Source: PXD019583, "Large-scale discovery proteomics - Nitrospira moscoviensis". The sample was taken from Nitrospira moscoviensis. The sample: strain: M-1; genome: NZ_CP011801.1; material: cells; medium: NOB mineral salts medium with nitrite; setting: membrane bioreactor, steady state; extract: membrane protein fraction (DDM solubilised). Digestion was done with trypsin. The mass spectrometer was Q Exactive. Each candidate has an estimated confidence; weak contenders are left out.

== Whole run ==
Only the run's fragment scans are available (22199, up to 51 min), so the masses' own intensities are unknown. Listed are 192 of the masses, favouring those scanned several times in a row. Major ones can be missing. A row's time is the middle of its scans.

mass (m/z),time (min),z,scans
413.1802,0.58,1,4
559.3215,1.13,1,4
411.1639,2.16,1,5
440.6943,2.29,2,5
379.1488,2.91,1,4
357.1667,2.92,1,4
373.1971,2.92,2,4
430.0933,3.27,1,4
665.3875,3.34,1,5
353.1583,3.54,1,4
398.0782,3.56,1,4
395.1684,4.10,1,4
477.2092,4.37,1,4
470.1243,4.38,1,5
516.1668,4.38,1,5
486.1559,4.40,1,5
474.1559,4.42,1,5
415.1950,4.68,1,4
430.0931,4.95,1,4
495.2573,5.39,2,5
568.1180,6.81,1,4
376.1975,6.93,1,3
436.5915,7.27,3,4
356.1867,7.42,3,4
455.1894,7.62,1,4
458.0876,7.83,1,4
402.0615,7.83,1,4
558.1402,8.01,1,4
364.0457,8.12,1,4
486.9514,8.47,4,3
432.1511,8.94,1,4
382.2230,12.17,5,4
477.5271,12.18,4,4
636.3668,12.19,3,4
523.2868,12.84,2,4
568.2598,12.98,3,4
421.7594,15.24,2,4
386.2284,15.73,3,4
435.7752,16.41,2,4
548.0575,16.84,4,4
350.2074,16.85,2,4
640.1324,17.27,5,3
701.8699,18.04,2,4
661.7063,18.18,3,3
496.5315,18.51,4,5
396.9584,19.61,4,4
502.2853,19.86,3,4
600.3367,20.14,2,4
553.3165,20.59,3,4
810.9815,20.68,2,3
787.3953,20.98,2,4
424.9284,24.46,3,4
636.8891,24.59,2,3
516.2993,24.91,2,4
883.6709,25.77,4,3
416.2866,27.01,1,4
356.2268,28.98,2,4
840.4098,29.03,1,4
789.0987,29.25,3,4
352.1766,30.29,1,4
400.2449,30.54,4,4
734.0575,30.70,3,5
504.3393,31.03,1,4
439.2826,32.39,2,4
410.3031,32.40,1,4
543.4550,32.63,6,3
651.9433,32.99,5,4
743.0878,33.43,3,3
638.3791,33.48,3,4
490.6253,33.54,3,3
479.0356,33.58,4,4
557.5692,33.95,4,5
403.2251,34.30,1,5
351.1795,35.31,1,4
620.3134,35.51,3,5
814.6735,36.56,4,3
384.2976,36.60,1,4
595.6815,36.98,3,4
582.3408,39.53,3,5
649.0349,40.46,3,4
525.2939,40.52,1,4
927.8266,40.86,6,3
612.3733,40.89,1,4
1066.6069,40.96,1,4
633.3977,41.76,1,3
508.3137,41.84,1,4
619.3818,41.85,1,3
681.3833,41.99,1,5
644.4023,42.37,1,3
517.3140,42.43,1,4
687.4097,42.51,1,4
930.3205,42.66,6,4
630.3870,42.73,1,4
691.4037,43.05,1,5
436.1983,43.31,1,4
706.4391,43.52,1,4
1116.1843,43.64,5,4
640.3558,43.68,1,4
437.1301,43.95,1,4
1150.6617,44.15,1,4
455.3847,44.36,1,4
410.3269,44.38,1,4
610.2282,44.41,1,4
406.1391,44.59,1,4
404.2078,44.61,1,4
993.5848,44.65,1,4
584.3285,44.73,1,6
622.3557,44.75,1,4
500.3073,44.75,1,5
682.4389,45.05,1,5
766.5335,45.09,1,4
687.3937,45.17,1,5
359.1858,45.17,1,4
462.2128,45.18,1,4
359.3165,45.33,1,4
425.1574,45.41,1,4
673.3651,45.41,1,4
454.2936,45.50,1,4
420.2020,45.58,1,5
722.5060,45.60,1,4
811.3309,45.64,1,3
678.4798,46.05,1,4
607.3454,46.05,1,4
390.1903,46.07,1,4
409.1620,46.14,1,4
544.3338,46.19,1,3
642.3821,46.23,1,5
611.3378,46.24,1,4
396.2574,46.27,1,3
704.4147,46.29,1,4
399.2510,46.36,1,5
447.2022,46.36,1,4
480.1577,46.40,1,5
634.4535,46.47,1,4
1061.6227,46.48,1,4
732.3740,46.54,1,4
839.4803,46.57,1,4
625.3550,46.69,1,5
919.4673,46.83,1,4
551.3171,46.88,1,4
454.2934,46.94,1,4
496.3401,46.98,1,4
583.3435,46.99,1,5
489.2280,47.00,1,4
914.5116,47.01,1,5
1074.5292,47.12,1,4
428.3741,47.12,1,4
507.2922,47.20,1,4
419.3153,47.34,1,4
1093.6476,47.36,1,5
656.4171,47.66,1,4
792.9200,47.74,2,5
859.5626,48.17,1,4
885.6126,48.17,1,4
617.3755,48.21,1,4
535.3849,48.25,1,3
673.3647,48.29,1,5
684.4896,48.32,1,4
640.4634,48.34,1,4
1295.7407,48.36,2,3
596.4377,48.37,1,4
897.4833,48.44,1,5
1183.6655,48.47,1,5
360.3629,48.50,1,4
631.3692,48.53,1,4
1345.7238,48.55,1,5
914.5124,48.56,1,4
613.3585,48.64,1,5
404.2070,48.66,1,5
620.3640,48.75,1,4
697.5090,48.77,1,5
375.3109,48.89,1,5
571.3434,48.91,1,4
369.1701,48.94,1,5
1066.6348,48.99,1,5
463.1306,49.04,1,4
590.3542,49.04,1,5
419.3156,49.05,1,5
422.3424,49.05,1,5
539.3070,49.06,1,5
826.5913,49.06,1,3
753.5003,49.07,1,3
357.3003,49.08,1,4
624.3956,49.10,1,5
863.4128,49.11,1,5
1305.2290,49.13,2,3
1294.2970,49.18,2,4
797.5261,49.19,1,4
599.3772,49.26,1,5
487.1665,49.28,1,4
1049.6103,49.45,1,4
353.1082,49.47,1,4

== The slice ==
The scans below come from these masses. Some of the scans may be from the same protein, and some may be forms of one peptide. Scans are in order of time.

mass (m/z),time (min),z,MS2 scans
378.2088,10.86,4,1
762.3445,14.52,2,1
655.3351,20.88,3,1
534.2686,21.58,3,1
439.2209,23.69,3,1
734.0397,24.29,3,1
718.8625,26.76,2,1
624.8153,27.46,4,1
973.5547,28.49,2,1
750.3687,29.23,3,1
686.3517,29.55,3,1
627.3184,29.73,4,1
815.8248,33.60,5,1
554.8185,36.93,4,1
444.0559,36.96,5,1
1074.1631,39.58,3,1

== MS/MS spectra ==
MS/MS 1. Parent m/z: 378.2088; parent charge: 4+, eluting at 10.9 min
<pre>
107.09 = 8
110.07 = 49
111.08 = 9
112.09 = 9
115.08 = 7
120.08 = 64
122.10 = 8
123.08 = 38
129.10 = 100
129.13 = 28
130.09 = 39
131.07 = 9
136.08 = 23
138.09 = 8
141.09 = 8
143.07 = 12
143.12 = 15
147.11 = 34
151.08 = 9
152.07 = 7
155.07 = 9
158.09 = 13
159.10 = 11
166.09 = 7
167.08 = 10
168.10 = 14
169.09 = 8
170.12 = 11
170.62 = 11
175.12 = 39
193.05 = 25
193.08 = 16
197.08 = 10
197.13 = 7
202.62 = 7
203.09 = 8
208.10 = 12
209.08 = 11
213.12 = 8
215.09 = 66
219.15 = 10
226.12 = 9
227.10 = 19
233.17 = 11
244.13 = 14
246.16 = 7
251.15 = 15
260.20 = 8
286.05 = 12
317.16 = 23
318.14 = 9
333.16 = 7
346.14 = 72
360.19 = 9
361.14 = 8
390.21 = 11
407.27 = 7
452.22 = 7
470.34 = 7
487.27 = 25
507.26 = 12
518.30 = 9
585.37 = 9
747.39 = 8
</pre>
Ion assignments: 120.08 = imm F, 129.10 = y1-H2O, 130.09 = y1-NH3, 147.11 = y1, 167.08 = b3++, 260.20 = y2, 333.16 = b3, 407.27 = y3, 518.30 = y4-NH3
Best match: M[Oxidation]KGVADKTGAQFIK
Certainty: strong, 90%

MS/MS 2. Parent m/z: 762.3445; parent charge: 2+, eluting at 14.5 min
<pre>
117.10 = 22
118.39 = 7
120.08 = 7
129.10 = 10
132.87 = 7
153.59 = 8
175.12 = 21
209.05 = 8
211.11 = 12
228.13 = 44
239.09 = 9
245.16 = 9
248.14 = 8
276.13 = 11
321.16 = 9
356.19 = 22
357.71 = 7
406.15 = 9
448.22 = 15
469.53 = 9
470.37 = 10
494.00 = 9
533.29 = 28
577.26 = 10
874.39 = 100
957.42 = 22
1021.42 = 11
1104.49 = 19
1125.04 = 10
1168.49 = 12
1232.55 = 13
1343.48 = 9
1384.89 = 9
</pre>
Ion assignments: 120.08 = imm F, 175.12 = y1, 211.11 = b2-NH3, 228.13 = b2, 248.14 = internal-QF-CO, 276.13 = internal-QF, 356.19 = b3, 448.22 = y4, 577.26 = y5, 874.39 = y8, 1021.42 = y9, 1104.49 = y10-CH4SO, 1168.49 = y10
Best match: VQQFM[Oxidation]PAEEGSER
Certainty: very strong, 99%

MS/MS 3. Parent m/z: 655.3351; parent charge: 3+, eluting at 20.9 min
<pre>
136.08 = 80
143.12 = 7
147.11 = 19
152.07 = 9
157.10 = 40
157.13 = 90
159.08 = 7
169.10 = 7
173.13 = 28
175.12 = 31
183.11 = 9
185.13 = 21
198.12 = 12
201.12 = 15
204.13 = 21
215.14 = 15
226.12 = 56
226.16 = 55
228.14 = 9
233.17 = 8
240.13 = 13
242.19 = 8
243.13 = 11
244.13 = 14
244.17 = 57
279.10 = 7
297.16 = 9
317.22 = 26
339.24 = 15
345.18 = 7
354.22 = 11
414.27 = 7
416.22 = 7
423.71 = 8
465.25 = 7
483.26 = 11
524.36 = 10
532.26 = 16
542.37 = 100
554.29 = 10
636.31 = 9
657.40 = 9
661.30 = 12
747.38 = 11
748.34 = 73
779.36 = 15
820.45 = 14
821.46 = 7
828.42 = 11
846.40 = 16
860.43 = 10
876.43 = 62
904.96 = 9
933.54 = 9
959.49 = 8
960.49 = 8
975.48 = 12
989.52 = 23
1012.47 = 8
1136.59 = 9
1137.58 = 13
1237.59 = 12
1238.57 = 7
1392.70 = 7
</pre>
Ion assignments: 157.10 = b2, 175.12 = y1, 228.14 = b3, 416.22 = internal-ADKT, 532.26 = y4, 554.29 = b6-H2O, 661.30 = y5, 747.38 = y13++, 748.34 = y6, 828.42 = b9, 860.43 = y15-NH3++, 876.43 = y7, 989.52 = y8, 1136.59 = y9, 1392.70 = y12
Best match: GVADKTGAQFIKSENWGR
Certainty: strong, 90%
Probable second peptide in the scan: AIPQKEAYELYDPKIGK (3+), giving 147.11 = y1, 185.13 = b2, 204.13 = y2, 317.22 = y3, 542.37 = y5, 657.40 = y6, 933.54 = y8

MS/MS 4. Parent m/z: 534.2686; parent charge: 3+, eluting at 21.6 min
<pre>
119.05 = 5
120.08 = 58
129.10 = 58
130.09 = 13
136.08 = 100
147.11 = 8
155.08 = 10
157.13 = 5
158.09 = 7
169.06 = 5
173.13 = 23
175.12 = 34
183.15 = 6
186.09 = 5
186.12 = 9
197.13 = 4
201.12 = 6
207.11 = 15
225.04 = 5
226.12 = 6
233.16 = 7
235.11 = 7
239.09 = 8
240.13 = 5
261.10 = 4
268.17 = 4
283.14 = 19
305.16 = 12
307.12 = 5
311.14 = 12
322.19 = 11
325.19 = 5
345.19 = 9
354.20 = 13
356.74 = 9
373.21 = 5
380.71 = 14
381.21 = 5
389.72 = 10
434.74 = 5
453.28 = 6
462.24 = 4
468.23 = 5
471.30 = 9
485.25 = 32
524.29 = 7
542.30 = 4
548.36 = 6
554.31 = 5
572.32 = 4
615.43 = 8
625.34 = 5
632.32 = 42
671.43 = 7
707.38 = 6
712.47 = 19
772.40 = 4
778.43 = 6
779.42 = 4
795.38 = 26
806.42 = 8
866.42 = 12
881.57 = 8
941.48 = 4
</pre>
Ion assignments: 120.08 = imm F, 136.08 = imm Y, 158.09 = y1-NH3, 175.12 = y1, 186.12 = internal-KG, 207.11 = internal-YA-CO, 235.11 = internal-YA, 283.14 = internal-YF-CO, 305.16 = y2-NH3, 311.14 = internal-YF, 322.19 = y2, 468.23 = y3-NH3, 485.25 = y3, 554.31 = b5-H2O, 572.32 = b5, 632.32 = y4, 795.38 = y5, 806.42 = b7, 866.42 = y6
Best match: ERKGTYAYFYFR
Certainty: very strong, 99%

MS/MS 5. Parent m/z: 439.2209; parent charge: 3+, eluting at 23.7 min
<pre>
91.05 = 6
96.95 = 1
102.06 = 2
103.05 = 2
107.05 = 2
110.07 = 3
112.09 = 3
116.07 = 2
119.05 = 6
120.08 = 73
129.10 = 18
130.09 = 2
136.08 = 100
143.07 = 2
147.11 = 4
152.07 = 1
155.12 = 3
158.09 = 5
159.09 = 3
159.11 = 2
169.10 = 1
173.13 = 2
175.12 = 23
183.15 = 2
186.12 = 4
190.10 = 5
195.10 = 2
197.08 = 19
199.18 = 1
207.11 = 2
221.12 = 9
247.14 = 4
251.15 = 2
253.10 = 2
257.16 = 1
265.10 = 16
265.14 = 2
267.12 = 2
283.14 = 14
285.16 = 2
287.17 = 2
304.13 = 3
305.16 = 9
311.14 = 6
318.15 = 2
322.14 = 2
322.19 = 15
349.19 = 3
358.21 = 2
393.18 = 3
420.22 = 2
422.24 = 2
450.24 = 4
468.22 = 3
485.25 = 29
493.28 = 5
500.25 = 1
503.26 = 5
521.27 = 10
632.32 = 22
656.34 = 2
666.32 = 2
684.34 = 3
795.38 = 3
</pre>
Against scan 4, this peptide measures about 285.14 Da lighter. Shared peaks include scan 4's y1, y2, y3, y4 and y5. Moved by the same mass: scan 4's b5 to 287.17 (b3 here), b7 to 521.27 (b5 here).
Ion assignments: 112.09 = imm R-NH3, 120.08 = imm F, 136.08 = imm Y, 158.09 = y1-NH3, 169.10 = b2-NH3, 175.12 = y1, 186.12 = b2, 283.14 = internal-YF-CO, 287.17 = b3, 304.13 = internal-GTY-H2O, 305.16 = y2-NH3, 311.14 = internal-YF, 322.14 = internal-GTY, 322.19 = y2, 393.18 = internal-GTYA, 422.24 = a4, 450.24 = b4, 468.22 = y3-NH3, 485.25 = y3, 493.28 = a5, 503.26 = b5-H2O, 521.27 = b5, 632.32 = y4, 666.32 = b6-H2O, 684.34 = b6, 795.38 = y5
Best match: KGTYAYFYFR
Certainty: very strong, 99%

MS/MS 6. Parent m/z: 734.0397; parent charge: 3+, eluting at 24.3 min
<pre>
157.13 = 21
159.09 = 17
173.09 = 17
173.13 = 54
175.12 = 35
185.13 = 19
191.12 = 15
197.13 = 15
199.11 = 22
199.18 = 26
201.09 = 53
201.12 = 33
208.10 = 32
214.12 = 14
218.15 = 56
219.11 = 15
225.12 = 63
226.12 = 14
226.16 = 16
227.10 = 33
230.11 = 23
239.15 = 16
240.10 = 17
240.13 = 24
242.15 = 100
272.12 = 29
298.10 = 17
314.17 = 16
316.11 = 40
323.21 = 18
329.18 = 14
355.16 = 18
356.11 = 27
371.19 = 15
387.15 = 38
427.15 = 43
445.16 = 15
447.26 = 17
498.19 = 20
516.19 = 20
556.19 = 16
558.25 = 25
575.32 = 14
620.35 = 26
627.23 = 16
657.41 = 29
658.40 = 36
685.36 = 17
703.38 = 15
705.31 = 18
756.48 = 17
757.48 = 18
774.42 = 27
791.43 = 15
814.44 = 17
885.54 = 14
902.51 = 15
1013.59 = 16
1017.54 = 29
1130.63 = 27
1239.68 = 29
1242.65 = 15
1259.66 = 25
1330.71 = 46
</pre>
Ion assignments: 201.12 = y2-NH3, 218.15 = y2, 225.12 = b2-NH3, 242.15 = b2, 272.12 = internal-AEA, 298.10 = internal-EDA-H2O, 314.17 = internal-EAL, 316.11 = internal-EDA, 329.18 = y3-NH3, 371.19 = b3, 387.15 = internal-DAEA, 445.16 = internal-EDAE, 447.26 = y4, 575.32 = y5, 685.36 = y6-H2O, 703.38 = y6, 774.42 = y7, 902.51 = y8, 1017.54 = y9, 1130.63 = y10, 1242.65 = y11-NH3, 1259.66 = y11, 1330.71 = y12
Best match: LQEDAEALAELDKAQQTQKA
Certainty: strong, 90%

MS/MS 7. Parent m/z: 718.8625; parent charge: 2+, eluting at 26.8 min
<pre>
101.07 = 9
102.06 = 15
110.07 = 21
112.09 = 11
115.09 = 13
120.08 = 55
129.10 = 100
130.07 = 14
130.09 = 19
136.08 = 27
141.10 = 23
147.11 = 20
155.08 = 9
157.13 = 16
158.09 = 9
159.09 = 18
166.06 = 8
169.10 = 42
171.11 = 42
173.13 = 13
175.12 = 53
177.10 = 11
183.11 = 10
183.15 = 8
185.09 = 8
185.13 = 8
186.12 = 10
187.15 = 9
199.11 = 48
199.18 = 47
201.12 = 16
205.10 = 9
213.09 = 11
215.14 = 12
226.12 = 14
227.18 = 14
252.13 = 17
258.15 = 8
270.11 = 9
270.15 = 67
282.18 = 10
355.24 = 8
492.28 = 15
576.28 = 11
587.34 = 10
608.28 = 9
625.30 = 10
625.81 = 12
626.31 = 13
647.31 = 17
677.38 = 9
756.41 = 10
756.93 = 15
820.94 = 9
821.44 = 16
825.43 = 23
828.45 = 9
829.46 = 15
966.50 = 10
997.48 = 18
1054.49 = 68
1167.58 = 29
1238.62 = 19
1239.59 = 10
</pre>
Ion assignments: 112.09 = imm R-NH3, 136.08 = imm Y, 158.09 = y1-NH3, 159.09 = imm W, 171.11 = a2, 175.12 = y1, 199.11 = b2, 252.13 = b3-H2O, 270.15 = b3, 282.18 = internal-PAL, 608.28 = y4-NH3, 625.30 = y4, 825.43 = y6, 997.48 = y8, 1054.49 = y9, 1167.58 = y10, 1238.62 = y11
Best match: TPALGGDTVWTYR
Certainty: very strong, 99%

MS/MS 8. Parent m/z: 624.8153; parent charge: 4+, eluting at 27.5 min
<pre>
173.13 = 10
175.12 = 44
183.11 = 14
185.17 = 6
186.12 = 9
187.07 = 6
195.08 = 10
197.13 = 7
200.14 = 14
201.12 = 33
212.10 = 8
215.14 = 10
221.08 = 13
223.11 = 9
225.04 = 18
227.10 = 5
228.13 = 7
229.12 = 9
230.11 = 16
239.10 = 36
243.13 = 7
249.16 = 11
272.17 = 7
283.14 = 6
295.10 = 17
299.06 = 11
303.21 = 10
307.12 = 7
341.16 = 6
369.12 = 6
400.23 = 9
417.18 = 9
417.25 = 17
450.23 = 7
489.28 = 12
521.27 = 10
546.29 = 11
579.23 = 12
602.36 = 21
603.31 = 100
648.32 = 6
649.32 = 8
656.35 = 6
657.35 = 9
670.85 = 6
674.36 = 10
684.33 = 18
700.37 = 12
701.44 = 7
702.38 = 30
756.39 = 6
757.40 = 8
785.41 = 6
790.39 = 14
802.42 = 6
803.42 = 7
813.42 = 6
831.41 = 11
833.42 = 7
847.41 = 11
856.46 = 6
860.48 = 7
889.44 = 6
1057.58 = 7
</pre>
Relative to scan 5, the neutral mass is about 1180.59 Da heavier. The peaks in common include that scan's b2, b4, b5, b6 and y1.
Ion assignments: 175.12 = y1, 186.12 = b2, 400.23 = y3-NH3, 417.25 = y3, 450.23 = b4, 521.27 = b5, 546.29 = y4, 603.31 = y5, 649.32 = b10++, 656.35 = a6, 684.33 = b6, 702.38 = y6, 785.41 = y7-H2O, 790.39 = b13++, 803.42 = y7, 831.41 = b7, 833.42 = y14++, 847.41 = b14++
Best match: KGTYAYFYFRAPNNTVGELER
Certainty: very strong, 99%

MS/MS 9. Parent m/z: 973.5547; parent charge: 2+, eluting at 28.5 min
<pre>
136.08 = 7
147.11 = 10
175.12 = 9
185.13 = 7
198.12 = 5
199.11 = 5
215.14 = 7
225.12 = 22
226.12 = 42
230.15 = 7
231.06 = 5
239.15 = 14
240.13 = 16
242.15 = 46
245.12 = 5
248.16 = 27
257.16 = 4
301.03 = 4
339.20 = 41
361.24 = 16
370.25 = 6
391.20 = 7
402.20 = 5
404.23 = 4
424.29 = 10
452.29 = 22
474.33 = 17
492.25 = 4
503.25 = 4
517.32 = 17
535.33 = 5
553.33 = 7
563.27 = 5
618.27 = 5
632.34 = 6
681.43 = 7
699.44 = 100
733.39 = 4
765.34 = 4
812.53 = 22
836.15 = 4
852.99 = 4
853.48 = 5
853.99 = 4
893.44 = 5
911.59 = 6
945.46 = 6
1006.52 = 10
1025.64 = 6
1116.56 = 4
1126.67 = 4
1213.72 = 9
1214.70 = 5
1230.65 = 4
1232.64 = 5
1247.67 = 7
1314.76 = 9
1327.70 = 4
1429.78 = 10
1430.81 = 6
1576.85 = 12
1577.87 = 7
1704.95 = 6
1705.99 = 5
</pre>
Ion assignments: 147.11 = y1, 198.12 = internal-PQ-CO, 215.14 = internal-LT, 225.12 = b2-NH3, 226.12 = internal-PQ, 230.15 = y2-H2O, 242.15 = b2, 248.16 = y2, 257.16 = internal-QK, 339.20 = internal-LPQ, 361.24 = y3, 370.25 = b3, 391.20 = internal-KFD, 402.20 = internal-STNV, 404.23 = internal-QKF, 452.29 = internal-LPQL, 474.33 = y4, 492.25 = internal-KFDT, 517.32 = b4, 553.33 = internal-PQLLT, 632.34 = b5, 681.43 = y6-H2O, 699.44 = y6, 733.39 = b6, 812.53 = y7, 852.99 = y15++, 911.59 = y8, 1025.64 = y9, 1116.56 = b10-H2O, 1126.67 = y10, 1213.72 = y11, 1230.65 = b11-NH3, 1247.67 = b11, 1314.76 = y12, 1327.70 = b12-NH3, 1429.78 = y13, 1576.85 = y14, 1704.95 = y15
Best match: IQKFDTSTNVLPQLLTK
Certainty: very strong, 99%

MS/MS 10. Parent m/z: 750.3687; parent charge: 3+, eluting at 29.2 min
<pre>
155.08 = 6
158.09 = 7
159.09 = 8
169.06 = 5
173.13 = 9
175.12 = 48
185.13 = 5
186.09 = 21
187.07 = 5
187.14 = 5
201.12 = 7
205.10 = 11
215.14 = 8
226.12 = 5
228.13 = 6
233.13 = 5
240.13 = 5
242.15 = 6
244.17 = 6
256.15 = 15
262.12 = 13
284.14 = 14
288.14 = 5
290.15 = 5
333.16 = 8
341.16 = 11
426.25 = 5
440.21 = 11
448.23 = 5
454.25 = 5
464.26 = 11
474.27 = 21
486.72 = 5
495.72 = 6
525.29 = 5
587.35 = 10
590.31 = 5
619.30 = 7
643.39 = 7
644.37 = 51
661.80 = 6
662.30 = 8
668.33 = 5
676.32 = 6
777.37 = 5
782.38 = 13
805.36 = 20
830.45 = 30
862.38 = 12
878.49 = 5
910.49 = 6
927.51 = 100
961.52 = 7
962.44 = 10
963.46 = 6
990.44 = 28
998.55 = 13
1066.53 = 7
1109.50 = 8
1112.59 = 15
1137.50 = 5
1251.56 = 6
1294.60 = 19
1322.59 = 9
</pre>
Ion assignments: 158.09 = y1-NH3, 159.09 = imm W, 169.06 = internal-GE-H2O, 175.12 = y1, 185.13 = internal-IA, 186.09 = internal-GQ, 187.07 = internal-GE, 205.10 = b2, 242.15 = internal-GIA, 256.15 = internal-PW-CO, 262.12 = internal-FN, 284.14 = internal-PW, 290.15 = y2, 333.16 = internal-GQF, 341.16 = internal-PWG, 448.23 = b4, 454.25 = internal-PWGI, 464.26 = y8++, 474.27 = y4, 486.72 = b10-H2O++, 495.72 = b10++, 525.29 = internal-PWGIA, 587.35 = y5, 619.30 = b6, 644.37 = y6, 661.80 = b13++, 662.30 = b13++ 13C, 676.32 = b7, 777.37 = a8, 805.36 = b8, 830.45 = y7, 862.38 = b9, 910.49 = y8-NH3, 927.51 = y8, 990.44 = b10, 998.55 = y9, 1112.59 = y10, 1137.50 = b11, 1251.56 = b12, 1294.60 = a13, 1322.59 = b13
Best match: FGSRGNGEGQFNAPWGIAIDR
Certainty: very strong, 99%

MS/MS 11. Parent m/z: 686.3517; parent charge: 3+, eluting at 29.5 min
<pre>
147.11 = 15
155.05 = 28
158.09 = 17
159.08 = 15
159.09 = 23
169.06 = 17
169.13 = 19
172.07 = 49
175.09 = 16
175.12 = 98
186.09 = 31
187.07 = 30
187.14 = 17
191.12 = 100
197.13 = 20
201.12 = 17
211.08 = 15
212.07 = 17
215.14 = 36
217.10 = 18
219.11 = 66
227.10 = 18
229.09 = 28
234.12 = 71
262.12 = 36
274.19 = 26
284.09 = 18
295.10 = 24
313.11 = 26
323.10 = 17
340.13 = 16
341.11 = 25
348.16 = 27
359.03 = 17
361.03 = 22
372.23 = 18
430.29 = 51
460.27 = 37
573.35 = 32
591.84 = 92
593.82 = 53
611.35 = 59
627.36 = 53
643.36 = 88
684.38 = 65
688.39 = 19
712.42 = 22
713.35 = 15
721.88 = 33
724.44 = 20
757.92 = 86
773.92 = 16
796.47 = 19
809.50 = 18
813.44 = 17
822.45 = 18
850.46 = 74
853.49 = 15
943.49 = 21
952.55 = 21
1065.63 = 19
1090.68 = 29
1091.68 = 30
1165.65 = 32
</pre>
Ion assignments: 155.05 = b2-NH3, 158.09 = y1-NH3, 159.08 = internal-GE-CO, 159.09 = imm W, 169.06 = internal-GE-H2O, 172.07 = b2, 175.12 = y1, 186.09 = internal-GQ, 187.07 = internal-GE, 211.08 = b3-H2O, 212.07 = b3-NH3, 229.09 = b3, 234.12 = internal-FN-CO, 262.12 = internal-FN, 274.19 = y2, 340.13 = b4-H2O, 341.11 = b4-NH3, 430.29 = y3, 591.84 = y10++, 627.36 = y11++, 684.38 = y12++, 712.42 = y6-NH3, 757.92 = y13++, 813.44 = y14-NH3++, 850.46 = y15++, 943.49 = y17++, 1165.65 = y10-NH3
Best match: GNGEGQFNAPWGIAIDRVR
Certainty: very strong, 99%

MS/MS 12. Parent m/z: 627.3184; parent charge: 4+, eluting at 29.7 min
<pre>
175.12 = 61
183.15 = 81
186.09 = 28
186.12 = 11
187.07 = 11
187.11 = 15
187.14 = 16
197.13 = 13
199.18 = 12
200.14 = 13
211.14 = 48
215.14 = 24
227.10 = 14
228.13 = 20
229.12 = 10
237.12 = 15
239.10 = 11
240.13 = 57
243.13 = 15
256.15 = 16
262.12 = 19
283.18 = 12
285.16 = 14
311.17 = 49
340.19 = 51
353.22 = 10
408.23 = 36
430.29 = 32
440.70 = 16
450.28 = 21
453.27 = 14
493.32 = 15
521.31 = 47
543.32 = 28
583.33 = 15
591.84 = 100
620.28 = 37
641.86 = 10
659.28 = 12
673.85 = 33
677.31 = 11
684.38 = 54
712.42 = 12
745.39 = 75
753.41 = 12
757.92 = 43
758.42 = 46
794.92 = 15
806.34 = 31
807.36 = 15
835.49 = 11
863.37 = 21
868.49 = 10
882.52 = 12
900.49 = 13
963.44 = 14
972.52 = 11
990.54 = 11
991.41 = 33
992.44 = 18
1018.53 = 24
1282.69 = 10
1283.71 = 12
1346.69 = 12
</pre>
Ion assignments: 175.12 = y1, 430.29 = y3, 450.28 = y8++, 543.32 = y9++, 583.33 = y10-NH3++, 591.84 = y10++, 620.28 = b6, 659.28 = b7-H2O, 677.31 = b7, 684.38 = y12++, 712.42 = y6-NH3, 757.92 = y13++, 758.42 = y13++ 13C, 806.34 = b8, 863.37 = b9, 882.52 = y8-NH3, 991.41 = b10
Best match: FGSRGN[Deamidated]GEGQFNAPWGIAIDRVR selected as M+1
Certainty: strong, 90%

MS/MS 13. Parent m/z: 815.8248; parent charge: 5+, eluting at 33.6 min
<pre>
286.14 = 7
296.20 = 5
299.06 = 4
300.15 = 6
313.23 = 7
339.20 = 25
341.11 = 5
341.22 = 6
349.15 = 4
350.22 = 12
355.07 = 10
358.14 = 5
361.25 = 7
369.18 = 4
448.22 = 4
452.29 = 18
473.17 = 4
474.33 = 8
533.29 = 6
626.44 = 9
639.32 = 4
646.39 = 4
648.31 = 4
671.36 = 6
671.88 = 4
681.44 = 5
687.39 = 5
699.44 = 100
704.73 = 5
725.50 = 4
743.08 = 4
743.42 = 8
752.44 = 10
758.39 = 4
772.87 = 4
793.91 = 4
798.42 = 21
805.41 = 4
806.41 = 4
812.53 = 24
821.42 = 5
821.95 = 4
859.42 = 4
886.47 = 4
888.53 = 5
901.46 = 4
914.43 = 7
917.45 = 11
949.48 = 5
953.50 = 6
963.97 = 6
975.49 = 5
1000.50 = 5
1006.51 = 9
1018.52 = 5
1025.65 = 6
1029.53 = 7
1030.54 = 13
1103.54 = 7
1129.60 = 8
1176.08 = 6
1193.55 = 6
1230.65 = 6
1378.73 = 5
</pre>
Ion assignments: 286.14 = internal-AVD, 313.23 = a4, 339.20 = internal-LPQ, 341.22 = b4, 350.22 = y6++, 358.14 = internal-DQN, 361.25 = y3, 452.29 = internal-LPQL, 473.17 = internal-DQND, 474.33 = y4, 681.44 = y6-H2O, 699.44 = y6, 812.53 = y7, 1025.65 = y9, 1176.08 = b22-H2O++
Best match: GIAVDQNDGSVYVVDMGNHRIQKFDTSTNVLPQLLTK selected as M+2
Certainty: very weak, 25%
Alternative assignments: GIAVDQNDGSVYVVDMGN[Deamidated]HRIQKFDTSTNVLPQLLTK selected as M+1 (very weak, 20%); GIAVDQNDGSVYVVDMGNHRIQ[Deamidated]KFDTSTNVLPQLLTK selected as M+1 (very weak, 5%)
The extra dalton could be deamidation or an isotope peak.

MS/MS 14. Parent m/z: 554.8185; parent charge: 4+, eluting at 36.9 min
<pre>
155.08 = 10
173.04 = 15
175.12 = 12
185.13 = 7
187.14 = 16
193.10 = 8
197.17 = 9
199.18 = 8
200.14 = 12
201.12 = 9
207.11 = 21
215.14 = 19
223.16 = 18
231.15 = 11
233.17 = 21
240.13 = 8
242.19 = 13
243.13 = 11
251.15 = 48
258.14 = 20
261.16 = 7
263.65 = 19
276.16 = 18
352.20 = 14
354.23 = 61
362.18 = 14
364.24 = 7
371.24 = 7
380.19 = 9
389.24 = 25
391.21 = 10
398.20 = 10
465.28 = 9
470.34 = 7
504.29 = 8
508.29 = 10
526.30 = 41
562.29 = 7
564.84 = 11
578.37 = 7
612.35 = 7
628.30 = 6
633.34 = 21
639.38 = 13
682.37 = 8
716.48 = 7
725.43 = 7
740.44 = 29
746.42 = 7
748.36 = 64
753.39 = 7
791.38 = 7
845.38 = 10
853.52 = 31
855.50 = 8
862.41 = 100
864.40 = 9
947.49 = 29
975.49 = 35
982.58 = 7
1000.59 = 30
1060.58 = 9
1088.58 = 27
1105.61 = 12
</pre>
Ion assignments: 187.14 = internal-LT-CO, 207.11 = a2, 215.14 = internal-LT, 223.16 = internal-IH-CO, 233.17 = internal-FL-CO, 242.19 = internal-IK, 243.13 = internal-LE, 251.15 = internal-IH, 258.14 = y2-H2O, 261.16 = internal-FL, 263.65 = y4++, 276.16 = y2, 352.20 = internal-TIH, 362.18 = internal-HLE-H2O, 364.24 = internal-IHL, 380.19 = internal-HLE, 389.24 = y3, 391.21 = b3, 465.28 = internal-LTIH, 504.29 = b4, 508.29 = y4-H2O, 526.30 = y4, 564.84 = y9++, 633.34 = b5, 639.38 = y5, 682.37 = b11++, 740.44 = y6, 748.36 = b6, 845.38 = b7-NH3, 853.52 = y7, 862.41 = b7, 947.49 = a8, 975.49 = b8, 982.58 = y8-H2O, 1000.59 = y8, 1060.58 = a9, 1088.58 = b9
Best match: AYRLEDNIIKFLTIHLEK
Certainty: very strong, 99%

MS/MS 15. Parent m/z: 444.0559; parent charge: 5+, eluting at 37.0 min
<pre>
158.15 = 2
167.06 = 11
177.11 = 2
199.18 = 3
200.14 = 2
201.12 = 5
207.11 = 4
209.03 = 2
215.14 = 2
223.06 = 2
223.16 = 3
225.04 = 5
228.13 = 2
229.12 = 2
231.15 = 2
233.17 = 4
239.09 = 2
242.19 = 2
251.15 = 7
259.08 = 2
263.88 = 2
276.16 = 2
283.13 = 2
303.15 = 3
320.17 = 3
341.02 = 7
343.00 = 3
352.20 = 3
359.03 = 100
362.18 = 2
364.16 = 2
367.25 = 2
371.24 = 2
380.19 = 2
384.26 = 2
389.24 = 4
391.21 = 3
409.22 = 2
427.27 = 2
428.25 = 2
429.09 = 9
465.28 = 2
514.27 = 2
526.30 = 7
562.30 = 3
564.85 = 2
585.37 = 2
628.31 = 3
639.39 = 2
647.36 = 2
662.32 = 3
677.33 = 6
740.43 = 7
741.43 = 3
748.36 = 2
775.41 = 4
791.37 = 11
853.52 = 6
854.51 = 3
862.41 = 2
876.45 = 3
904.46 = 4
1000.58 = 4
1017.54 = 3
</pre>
The same neutral mass as scan 14, at another charge and at about the same time. Recurring here: that scan's y2, y3, y4, y5, y6, y7, y8 and y9++.
Ion assignments: 207.11 = a2, 276.16 = y2, 389.24 = y3, 391.21 = b3, 427.27 = y7++, 526.30 = y4, 564.85 = y9++, 639.39 = y5, 740.43 = y6, 748.36 = b6, 853.52 = y7, 862.41 = b7, 1000.58 = y8
Best match: AYRLEDNIIKFLTIHLEK
Certainty: very strong, 99%

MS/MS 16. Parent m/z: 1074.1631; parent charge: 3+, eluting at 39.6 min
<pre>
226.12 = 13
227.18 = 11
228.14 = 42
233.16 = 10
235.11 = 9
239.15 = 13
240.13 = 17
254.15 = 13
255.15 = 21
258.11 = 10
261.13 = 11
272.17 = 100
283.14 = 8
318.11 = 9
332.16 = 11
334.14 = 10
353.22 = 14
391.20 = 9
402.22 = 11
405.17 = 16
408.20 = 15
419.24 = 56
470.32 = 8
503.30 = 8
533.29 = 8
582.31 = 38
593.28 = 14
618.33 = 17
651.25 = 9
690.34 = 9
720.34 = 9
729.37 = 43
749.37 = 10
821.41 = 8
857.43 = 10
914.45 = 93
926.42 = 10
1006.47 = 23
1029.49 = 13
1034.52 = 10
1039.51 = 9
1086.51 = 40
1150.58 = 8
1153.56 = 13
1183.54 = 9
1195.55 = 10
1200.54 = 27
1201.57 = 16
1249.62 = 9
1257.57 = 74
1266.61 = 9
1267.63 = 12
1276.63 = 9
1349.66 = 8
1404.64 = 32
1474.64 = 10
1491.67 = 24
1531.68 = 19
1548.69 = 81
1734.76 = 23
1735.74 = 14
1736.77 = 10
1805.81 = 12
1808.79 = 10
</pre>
Ion assignments: 228.14 = b2, 235.11 = internal-SF, 255.15 = y2-NH3, 258.11 = internal-AGE, 261.13 = internal-IM[Oxidation], 272.17 = y2, 283.14 = y4-NH3++, 318.11 = internal-DMA, 332.16 = internal-IM[Oxidation]A, 334.14 = internal-GEF, 402.22 = y3-NH3, 408.20 = internal-FIM[Oxidation], 419.24 = y3, 503.30 = b4, 582.31 = y4, 618.33 = b5, 729.37 = y5, 749.37 = b6, 857.43 = y6, 914.45 = y7, 1006.47 = b9, 1029.49 = y8, 1086.51 = y9, 1200.54 = y10, 1257.57 = y11, 1349.66 = b12-CH4SO, 1404.64 = y12, 1474.64 = y13-NH3, 1491.67 = y13, 1531.68 = y14-NH3, 1548.69 = y14, 1734.76 = y15, 1805.81 = y16
Best match: VQKFDMAGEFIM[Oxidation]AWGSFGNGDGQFYFPR selected as M+2
Certainty: very strong, 99%

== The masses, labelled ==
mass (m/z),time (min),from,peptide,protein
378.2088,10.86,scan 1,M[Oxidation]KGVADKTGAQFIK,rpsF
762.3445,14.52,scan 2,VQQFM[Oxidation]PAEEGSER,Putative NHL repeat protein (A0A0K2G9Z7)
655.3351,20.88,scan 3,GVADKTGAQFIKSENWGR,rpsF
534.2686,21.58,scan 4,ERKGTYAYFYFR,rpsF
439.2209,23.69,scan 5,KGTYAYFYFR,rpsF
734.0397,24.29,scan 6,LQEDAEALAELDKAQQTQKA,Putative NHL repeat protein (A0A0K2G9Z7)
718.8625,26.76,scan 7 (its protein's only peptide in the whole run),TPALGGDTVWTYR,Lipoprotein SmpA/OmlA domain-containing protein (A0A0K2GJP1) (rests on one peptide)
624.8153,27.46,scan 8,KGTYAYFYFRAPNNTVGELER,rpsF
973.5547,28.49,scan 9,IQKFDTSTNVLPQLLTK,Putative NHL repeat protein (A0A0K2G9Z7)
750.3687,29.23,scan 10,FGSRGNGEGQFNAPWGIAIDR,Putative NHL repeat protein (A0A0K2G9Z7)
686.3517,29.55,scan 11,GNGEGQFNAPWGIAIDRVR,Putative NHL repeat protein (A0A0K2G9Z7)
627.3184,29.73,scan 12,FGSRGN[Deamidated]GEGQFNAPWGIAIDRVR selected as M+1,Putative NHL repeat protein (A0A0K2G9Z7)
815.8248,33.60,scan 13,GIAVDQNDGSVYVVDMGNHRIQKFDTSTNVLPQLLTK selected as M+2 (only a guess),"Putative NHL repeat protein (A0A0K2G9Z7), if the peptide is right"
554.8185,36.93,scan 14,AYRLEDNIIKFLTIHLEK,rpsF
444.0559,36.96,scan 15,AYRLEDNIIKFLTIHLEK,rpsF
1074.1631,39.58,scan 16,VQKFDMAGEFIM[Oxidation]AWGSFGNGDGQFYFPR selected as M+2,Putative NHL repeat protein (A0A0K2G9Z7)

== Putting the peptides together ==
- Scans 1, 3, 4, 5, 8, 14 and 15: 6 peptides of Small ribosomal subunit protein bS6 (rpsF, A0A0K2G8Z5). These scans cover residues 26-45 and 55-95 of its 115 residues.
- Scans 2, 6, 9, 10, 11, 12 and 16: 7 peptides of Putative NHL repeat protein (NITMOv2_1342, A0A0K2G9Z7). These scans cover residues 766-788, 801-828, 849-865 and 957-989 of its 989 residues. Scan 13 may belong here too.